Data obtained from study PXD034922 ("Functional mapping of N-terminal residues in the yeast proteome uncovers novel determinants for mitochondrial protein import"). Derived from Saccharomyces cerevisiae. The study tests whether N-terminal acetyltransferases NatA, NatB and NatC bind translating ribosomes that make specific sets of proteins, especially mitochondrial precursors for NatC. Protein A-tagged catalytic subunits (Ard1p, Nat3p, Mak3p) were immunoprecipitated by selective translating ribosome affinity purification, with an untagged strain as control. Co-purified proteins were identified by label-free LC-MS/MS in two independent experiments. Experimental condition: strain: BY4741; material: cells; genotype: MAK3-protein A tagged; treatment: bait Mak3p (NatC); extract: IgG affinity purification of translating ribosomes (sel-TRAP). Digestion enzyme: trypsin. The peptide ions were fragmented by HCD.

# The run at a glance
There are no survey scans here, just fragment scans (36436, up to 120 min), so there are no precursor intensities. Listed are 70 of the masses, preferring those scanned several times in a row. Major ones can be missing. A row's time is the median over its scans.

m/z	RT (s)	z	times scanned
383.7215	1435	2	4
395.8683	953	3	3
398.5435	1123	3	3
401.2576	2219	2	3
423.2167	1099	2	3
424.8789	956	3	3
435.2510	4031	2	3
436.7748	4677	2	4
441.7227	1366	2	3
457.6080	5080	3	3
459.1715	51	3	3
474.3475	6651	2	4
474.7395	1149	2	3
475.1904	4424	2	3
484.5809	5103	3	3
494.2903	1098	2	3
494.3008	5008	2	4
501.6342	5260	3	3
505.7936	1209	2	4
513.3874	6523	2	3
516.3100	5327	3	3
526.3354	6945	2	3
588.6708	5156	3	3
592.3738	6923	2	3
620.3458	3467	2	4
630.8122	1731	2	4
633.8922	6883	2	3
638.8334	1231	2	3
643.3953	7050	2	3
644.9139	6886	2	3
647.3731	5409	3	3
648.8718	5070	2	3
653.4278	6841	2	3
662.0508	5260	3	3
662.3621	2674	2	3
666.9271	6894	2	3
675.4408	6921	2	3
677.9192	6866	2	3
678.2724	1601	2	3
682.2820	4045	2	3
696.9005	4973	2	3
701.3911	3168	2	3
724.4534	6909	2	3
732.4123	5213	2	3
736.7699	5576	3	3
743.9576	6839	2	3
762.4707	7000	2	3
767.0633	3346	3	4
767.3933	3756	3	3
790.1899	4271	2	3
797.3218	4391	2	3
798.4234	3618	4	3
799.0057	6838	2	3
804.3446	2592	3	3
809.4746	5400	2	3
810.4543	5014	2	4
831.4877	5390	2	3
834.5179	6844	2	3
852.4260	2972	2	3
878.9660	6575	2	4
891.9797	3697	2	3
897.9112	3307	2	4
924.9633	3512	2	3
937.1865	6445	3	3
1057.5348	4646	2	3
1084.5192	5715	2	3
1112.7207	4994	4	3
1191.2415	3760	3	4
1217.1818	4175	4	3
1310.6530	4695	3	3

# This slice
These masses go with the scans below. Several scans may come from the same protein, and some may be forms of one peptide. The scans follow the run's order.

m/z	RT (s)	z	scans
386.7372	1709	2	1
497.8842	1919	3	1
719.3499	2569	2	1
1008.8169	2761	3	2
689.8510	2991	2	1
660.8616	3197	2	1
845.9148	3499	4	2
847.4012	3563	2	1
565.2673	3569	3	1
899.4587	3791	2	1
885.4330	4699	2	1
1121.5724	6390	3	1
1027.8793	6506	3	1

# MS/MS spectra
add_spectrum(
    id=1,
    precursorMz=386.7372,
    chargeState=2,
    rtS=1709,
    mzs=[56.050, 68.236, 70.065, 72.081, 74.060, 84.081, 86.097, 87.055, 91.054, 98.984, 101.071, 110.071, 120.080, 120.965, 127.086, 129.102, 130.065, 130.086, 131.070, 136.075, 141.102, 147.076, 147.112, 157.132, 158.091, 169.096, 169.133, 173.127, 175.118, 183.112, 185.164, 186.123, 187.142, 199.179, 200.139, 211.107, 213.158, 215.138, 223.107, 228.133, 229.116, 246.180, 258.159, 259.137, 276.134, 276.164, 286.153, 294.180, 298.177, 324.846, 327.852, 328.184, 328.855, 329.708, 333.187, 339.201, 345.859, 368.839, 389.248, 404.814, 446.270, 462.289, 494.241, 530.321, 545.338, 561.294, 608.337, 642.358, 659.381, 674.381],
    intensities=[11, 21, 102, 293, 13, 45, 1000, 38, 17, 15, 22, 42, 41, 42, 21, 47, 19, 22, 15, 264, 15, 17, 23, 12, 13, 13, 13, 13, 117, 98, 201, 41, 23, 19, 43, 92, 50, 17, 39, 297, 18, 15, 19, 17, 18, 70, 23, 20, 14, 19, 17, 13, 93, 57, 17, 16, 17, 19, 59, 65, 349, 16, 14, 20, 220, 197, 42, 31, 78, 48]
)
Peaks accounted for:
- 175.118: y1
- 276.164: y2
- 389.248: y3
- 446.270: y4
- 545.338: y5
- 659.381: y6
- 228.133: b2
- 158.091: y1-NH3
- 259.137: y2-NH3
- 642.358: y6-NH3
- 211.107: b2-NH3
- 200.139: a2
- 187.142: int. LT-CO
- 215.138: int. LT
- 72.081: imm(V)
- 74.060: imm(T)
- 86.097: imm(L/I)
- 87.055: imm(N)
Top candidate: LNVGLTR - 99%

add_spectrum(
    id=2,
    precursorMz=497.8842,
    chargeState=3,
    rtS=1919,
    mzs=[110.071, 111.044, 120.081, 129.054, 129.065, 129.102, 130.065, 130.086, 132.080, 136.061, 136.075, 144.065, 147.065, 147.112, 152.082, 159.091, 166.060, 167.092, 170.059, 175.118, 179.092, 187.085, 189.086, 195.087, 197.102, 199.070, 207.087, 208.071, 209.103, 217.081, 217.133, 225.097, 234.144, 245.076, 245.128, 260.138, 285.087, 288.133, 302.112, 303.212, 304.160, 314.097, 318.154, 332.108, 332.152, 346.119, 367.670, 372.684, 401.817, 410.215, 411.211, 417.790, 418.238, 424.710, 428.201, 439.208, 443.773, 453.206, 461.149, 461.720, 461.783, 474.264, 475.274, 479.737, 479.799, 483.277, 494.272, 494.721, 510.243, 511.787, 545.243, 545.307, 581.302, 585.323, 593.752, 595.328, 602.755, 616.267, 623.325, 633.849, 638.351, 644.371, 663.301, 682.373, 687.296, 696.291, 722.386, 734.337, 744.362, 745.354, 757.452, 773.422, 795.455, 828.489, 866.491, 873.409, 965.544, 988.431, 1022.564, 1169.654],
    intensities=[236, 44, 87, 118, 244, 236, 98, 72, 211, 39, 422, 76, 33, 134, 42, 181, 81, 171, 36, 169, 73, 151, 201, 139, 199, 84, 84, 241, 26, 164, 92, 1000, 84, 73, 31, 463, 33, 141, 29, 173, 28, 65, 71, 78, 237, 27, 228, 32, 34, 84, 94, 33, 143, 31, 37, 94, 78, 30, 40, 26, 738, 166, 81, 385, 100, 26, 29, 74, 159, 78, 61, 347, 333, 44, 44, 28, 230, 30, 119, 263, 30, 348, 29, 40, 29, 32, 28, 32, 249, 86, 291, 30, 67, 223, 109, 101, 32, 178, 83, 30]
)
Peaks accounted for:
- 147.112: y1
- 303.212: y2
- 418.238: y3
- 581.302: y4
- 744.362: y5
- 372.684: y5++
- 873.409: y6
- 988.431: y7
- 494.721: y7++
- 545.243: y8++
- 602.755: y9++
- 288.133: b2
- 129.102: y1-H2O
- 130.086: y1-NH3
- 428.201: y6-H2O++
- 593.752: y9-H2O++
- 260.138: a2
- 314.097: int. DTD-H2O
- 332.108: int. DTD
- 461.149: int. DTDE
- 136.075: imm(Y)
- 159.091: imm(W)
Top candidate: TWDTDEYYDRK - 99%

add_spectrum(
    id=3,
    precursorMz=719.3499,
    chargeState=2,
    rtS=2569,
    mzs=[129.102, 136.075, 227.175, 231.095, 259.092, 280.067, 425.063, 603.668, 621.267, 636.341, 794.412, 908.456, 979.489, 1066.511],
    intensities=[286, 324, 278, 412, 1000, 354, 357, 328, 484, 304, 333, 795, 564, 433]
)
Peaks accounted for:
- 636.341: y5
- 794.412: y7
- 908.456: y8
- 979.489: y9
- 1066.511: y10
- 259.092: b2
- 231.095: a2
Top candidate: EEISANGTSFLNR - 99%

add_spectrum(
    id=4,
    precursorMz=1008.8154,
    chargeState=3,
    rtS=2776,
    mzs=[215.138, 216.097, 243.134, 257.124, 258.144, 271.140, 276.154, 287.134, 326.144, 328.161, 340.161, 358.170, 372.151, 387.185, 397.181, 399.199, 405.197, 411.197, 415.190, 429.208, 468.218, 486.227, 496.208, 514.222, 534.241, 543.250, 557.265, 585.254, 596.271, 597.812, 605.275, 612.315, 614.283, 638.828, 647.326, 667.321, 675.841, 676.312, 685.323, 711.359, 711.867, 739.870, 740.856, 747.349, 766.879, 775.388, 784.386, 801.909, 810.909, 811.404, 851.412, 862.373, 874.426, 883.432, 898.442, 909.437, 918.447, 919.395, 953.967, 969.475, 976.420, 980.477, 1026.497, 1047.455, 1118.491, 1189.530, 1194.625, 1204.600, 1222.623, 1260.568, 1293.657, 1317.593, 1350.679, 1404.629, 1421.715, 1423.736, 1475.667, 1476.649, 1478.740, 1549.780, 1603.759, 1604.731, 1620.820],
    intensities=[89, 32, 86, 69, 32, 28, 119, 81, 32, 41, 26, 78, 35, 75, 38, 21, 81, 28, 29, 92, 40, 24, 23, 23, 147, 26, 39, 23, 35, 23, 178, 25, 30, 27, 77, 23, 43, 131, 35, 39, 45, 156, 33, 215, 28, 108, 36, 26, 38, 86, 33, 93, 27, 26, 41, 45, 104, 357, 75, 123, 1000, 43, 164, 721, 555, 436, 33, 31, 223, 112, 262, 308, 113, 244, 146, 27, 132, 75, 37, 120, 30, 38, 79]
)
Peaks accounted for:
- 276.154: y2
- 405.197: y3
- 534.241: y4
- 605.275: y5
- 676.312: y6
- 747.349: y7
- 862.373: y8
- 919.395: y9
- 976.420: y10
- 1047.455: y11
- 1118.491: y12
- 1189.530: y13
- 1260.568: y14
- 1317.593: y15
- 1404.629: y16
- 1475.667: y17
- 243.134: b2
- 784.386: b7
- 898.442: b8
- 969.475: b9
- 1026.497: b10
- 1222.623: b12
- 1293.657: b13
- 647.326: b13++
- 1350.679: b14
- 675.841: b14++
- 1421.715: b15
- 711.359: b15++
- 1478.740: b16
- 739.870: b16++
- 1549.780: b17
- 775.388: b17++
- 1620.820: b18
- 810.909: b18++
- 918.447: b21++
- 953.967: b22++
- 258.144: y2-H2O
- 387.185: y3-H2O
- 1204.600: b12-H2O
- 667.321: b14-NH3++
- 766.879: b17-NH3++
- 1603.759: b18-NH3
- 801.909: b18-H2O++
- 874.426: b20-NH3++
- 909.437: b21-H2O++
- 980.477: b23-H2O++
- 215.138: a2
- 1194.625: a12
- 216.097: int. ASG
- 257.124: int. AGAG
- 271.140: int. AGAA
- 287.134: int. GAAS
- 340.161: int. NAGP
- 711.867: b15++ M+1
Top candidate: EILSGFHNAGPVAGAGAASGAAAAGGDAAAEEEK - 98%

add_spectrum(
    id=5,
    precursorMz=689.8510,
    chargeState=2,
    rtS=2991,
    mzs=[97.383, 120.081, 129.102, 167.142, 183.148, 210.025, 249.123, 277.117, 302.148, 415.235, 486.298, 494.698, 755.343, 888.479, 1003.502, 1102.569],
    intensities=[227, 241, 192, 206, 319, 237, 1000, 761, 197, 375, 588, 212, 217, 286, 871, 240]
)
Peaks accounted for:
- 888.479: y8
- 1003.502: y9
- 1102.569: y10
- 277.117: b2
- 249.123: a2
- 120.081: imm(F)
Top candidate: EFVDSLGSLQQR - 90%

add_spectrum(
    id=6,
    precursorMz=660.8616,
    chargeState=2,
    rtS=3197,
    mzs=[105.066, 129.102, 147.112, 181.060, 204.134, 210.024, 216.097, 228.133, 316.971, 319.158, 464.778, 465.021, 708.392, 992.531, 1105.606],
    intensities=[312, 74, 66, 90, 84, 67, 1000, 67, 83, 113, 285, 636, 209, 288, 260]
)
Peaks accounted for:
- 147.112: y1
- 204.134: y2
- 319.158: y3
- 708.392: y6
- 992.531: y9
- 1105.606: y10
- 216.097: b2
- 129.102: y1-H2O
- 228.133: int. NI
Top candidate: SQIGNIYLLN[Deamidated]GK - 98%

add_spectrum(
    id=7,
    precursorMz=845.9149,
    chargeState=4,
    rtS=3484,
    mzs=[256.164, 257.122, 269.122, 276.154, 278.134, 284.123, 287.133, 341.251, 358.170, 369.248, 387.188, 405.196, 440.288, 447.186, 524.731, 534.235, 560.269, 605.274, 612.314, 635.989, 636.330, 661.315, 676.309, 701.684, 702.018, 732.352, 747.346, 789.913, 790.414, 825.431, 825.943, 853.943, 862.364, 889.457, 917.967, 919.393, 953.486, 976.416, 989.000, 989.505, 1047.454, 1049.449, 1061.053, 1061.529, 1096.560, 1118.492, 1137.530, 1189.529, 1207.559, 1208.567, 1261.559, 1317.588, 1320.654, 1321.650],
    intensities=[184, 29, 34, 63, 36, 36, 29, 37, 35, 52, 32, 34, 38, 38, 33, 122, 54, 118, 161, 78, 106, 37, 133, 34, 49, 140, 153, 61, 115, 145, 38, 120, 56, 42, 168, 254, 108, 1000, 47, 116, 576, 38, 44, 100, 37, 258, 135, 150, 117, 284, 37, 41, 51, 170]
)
Compared with scan 4, this peptide measures about 356.21 Da heavier. Recurring here: that scan's y7, y8, y9, y10, y11, y12, y13 and y15. Moved by the same mass, divided by the ion's charge: scan 4's b13++ to 825.431 (b16++ here), b14++ to 853.943 (b17++ here), b15++ to 889.457 (b18++ here), b16++ to 917.967 (b19++ here), b17++ to 953.486 (b20++ here).
Peaks accounted for:
- 276.154: y2
- 405.196: y3
- 534.235: y4
- 605.274: y5
- 676.309: y6
- 747.346: y7
- 862.364: y8
- 919.393: y9
- 976.416: y10
- 1047.454: y11
- 1118.492: y12
- 1189.529: y13
- 1317.588: y15
- 789.913: b15++
- 825.431: b16++
- 853.943: b17++
- 889.457: b18++
- 917.967: b19++
- 612.314: b19+++
- 953.486: b20++
- 635.989: b20+++
- 989.000: b21++
- 1096.560: b24++
- 387.188: y3-H2O
- 257.122: int. AGAG
- 287.133: int. GAAS
- 790.414: b15++ M+1
Top candidate: DLKEILSGFHNAGPVAGAGAASGAAAAGGDAAAEEEK - 99%

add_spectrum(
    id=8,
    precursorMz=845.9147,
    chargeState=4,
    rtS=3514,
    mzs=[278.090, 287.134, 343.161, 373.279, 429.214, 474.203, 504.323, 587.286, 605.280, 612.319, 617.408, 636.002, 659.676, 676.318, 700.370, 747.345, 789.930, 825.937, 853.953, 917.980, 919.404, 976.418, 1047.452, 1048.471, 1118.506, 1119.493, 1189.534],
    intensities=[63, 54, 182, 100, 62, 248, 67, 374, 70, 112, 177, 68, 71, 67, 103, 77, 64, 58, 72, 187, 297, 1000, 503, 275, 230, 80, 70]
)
Same precursor as scan 7. The peaks in common include scan 7's y5, y6, y7, y9, y10, y11, y12 and y13.
Peaks accounted for:
- 605.280: y5
- 676.318: y6
- 747.345: y7
- 919.404: y9
- 976.418: y10
- 1047.452: y11
- 1118.506: y12
- 1189.534: y13
- 789.930: b15++
- 853.953: b17++
- 917.980: b19++
- 612.319: b19+++
- 636.002: b20+++
- 659.676: b21+++
- 287.134: int. GAAS
- 343.161: int. AAAE
Top candidate: DLKEILSGFHNAGPVAGAGAASGAAAAGGDAAAEEEK - 90%

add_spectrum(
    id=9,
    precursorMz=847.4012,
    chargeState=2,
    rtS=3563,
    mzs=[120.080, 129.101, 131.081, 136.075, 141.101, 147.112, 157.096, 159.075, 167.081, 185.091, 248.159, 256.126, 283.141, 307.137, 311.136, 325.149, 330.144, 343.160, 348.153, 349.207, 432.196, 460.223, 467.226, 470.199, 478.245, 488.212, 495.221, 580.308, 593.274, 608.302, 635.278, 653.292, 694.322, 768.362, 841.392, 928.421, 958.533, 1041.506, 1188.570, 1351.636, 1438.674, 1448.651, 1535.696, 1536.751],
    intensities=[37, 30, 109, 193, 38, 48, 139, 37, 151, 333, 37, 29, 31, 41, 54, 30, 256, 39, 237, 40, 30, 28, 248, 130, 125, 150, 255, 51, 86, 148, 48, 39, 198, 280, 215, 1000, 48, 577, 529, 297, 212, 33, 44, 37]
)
Peaks accounted for:
- 147.112: y1
- 248.159: y2
- 349.207: y3
- 478.245: y4
- 593.274: y5
- 694.322: y6
- 841.392: y7
- 928.421: y8
- 1041.506: y9
- 1188.570: y10
- 1351.636: y11
- 1438.674: y12
- 768.362: y13++
- 159.075: b2
- 256.126: b3
- 343.160: b4
- 653.292: b6
- 129.101: y1-H2O
- 325.149: b4-H2O
- 488.212: b5-H2O
- 635.278: b6-H2O
- 131.081: a2
- 157.096: int. PS-CO
- 167.081: int. PS-H2O
- 185.091: int. PS
- 283.141: int. YF-CO
- 311.136: int. YF
- 330.144: int. PSY-H2O
- 348.153: int. PSY
- 495.221: int. PSYF
- 608.302: int. PSYFI
- 120.080: imm(F)
- 136.075: imm(Y)
Top candidate: SAPSYFISFTDETTK - 99%

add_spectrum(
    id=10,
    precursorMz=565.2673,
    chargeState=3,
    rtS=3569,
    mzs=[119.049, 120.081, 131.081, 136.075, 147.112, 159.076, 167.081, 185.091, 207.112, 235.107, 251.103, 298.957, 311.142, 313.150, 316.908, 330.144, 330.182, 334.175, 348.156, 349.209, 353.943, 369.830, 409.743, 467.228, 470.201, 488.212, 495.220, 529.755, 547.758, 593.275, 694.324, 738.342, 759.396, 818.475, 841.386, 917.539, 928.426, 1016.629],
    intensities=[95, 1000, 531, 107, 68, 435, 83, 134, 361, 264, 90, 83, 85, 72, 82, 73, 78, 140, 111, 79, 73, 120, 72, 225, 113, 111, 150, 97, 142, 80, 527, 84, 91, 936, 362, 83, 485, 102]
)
The same neutral mass as scan 9, in a different charge state and at about the same time. The peaks in common include scan 9's b2, y1, y3, y5, y6, y7 and y8.
Peaks accounted for:
- 147.112: y1
- 349.209: y3
- 593.275: y5
- 694.324: y6
- 841.386: y7
- 928.426: y8
- 159.076: b2
- 488.212: b5-H2O
- 131.081: a2
- 167.081: int. PS-H2O
- 185.091: int. PS
- 207.112: int. SF-CO
- 235.107: int. SF
- 251.103: int. SY
- 330.144: int. PSY-H2O
- 348.156: int. PSY
- 495.220: int. PSYF
- 120.081: imm(F)
- 136.075: imm(Y)
Top candidate: SAPSYFISFTDETTK - 99%

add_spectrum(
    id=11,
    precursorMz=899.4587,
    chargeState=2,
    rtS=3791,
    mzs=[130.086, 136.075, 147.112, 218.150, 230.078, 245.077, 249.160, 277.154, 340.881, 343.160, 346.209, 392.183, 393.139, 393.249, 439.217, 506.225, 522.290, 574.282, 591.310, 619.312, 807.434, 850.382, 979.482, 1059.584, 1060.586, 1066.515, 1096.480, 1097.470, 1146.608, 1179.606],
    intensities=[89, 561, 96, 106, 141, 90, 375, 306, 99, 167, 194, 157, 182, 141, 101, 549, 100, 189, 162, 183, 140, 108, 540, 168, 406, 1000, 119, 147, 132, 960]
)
Peaks accounted for:
- 147.112: y1
- 218.150: y2
- 346.209: y3
- 807.434: y7
- 979.482: y9
- 1066.515: y10
- 1179.606: y11
- 277.154: b2
- 392.183: b3
- 506.225: b4
- 619.312: b5
- 130.086: y1-NH3
- 249.160: a2
- 591.310: a5
- 230.078: int. DN
- 343.160: int. DNI
- 393.139: int. YDN
- 136.075: imm(Y)
Top candidate: LYDNILSGDFSNIQAK - 99%

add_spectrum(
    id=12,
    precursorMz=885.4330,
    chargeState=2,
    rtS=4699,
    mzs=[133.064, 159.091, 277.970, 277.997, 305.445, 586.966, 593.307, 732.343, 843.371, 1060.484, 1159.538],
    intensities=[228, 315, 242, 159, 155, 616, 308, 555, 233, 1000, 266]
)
Peaks accounted for:
- 732.343: y6
- 1060.484: y9
- 1159.538: y10
- 843.371: y7-NH3
- 593.307: b5-H2O
- 159.091: imm(W)
Top candidate: [Gln->pyro-Glu]-QLLSWVAEQPTEEEK - 60% or something unlisted - 40%

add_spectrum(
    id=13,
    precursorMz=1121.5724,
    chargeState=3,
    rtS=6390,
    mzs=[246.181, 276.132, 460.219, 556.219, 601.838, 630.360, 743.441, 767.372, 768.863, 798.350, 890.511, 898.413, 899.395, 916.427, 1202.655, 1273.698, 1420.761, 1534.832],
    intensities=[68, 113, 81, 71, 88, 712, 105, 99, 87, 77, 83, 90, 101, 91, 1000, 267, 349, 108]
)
Peaks accounted for:
- 246.181: y2
- 630.360: y5
- 743.441: y6
- 890.511: y7
- 1202.655: y10
- 601.838: y10++
- 1273.698: y11
- 1420.761: y12
- 916.427: b8
- 556.219: b5-NH3
- 798.350: b7-NH3
- 898.413: b8-H2O
- 899.395: b8-NH3
- 276.132: int. FQ
- 460.219: int. PSQF
Top candidate: QITDDELTFLYNTFQIFAPSQFLPTWVK - 90%

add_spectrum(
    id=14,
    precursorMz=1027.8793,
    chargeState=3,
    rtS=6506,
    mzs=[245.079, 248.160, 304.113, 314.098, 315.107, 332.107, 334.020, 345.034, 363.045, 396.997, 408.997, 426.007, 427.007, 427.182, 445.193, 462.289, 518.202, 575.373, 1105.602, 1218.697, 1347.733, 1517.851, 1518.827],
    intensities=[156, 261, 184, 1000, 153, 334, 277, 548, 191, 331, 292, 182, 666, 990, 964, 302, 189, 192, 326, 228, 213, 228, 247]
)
Peaks accounted for:
- 248.160: y2
- 462.289: y4
- 575.373: y5
- 1105.602: y10
- 1218.697: y11
- 1347.733: y12
- 1517.851: y14
- 245.079: b2
- 332.107: b3
- 445.193: b4
- 314.098: b3-H2O
- 427.182: b4-H2O
- 304.113: a3
Top candidate: [Acetyl]-SDSIISFAAFILADAGLEITSDNLLTITK - 90%

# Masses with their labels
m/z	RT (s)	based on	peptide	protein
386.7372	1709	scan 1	LNVGLTR	NAM7
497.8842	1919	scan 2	TWDTDEYYDRK	TY1B-ER1 (or a close relative)
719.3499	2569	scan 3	EEISANGTSFLNR	NAM7
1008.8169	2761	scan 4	EILSGFHNAGPVAGAGAASGAAAAGGDAAAEEEK	RPP1B
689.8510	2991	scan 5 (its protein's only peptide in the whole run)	EFVDSLGSLQQR	VPS33 (rests on one peptide)
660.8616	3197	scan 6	SQIGNIYLLN[Deamidated]GK	TY1B-ER1 (or a close relative)
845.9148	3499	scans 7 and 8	DLKEILSGFHNAGPVAGAGAASGAAAAGGDAAAEEEK	RPP1B
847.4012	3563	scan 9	SAPSYFISFTDETTK	TY1B-ER1 (or a close relative)
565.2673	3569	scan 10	SAPSYFISFTDETTK	TY1B-ER1 (or a close relative)
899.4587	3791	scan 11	LYDNILSGDFSNIQAK	SKI3
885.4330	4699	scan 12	[Gln->pyro-Glu]-QLLSWVAEQPTEEEK (uncertain)	NAM7, if the peptide is right
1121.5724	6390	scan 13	QITDDELTFLYNTFQIFAPSQFLPTWVK	TY1B-ER1 (or a close relative)
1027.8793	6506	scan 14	[Acetyl]-SDSIISFAAFILADAGLEITSDNLLTITK	RPP1B

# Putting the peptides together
- Scans 1 and 3: 2 peptides of ATP-dependent helicase NAM7 (NAM7, P30771). These scans cover residues 691-703 and 795-801 of its 971 residues. Scan 12 may belong here too.
- Scans 2, 6, 9, 10 and 13: 4 peptides of Transposon Ty1-ER1 Gag-Pol polyprotein (TY1B-ER1, Q03612). These scans cover residues 211-238, 682-696, 1266-1276 and 1621-1632 of its 1755 residues. Each could also come from a close relative.
- Scans 4, 7, 8 and 14: 3 peptides of Large ribosomal subunit protein P1B (RPP1B, P10622). These scans cover residues 2-30 and 52-88 of its 106 residues.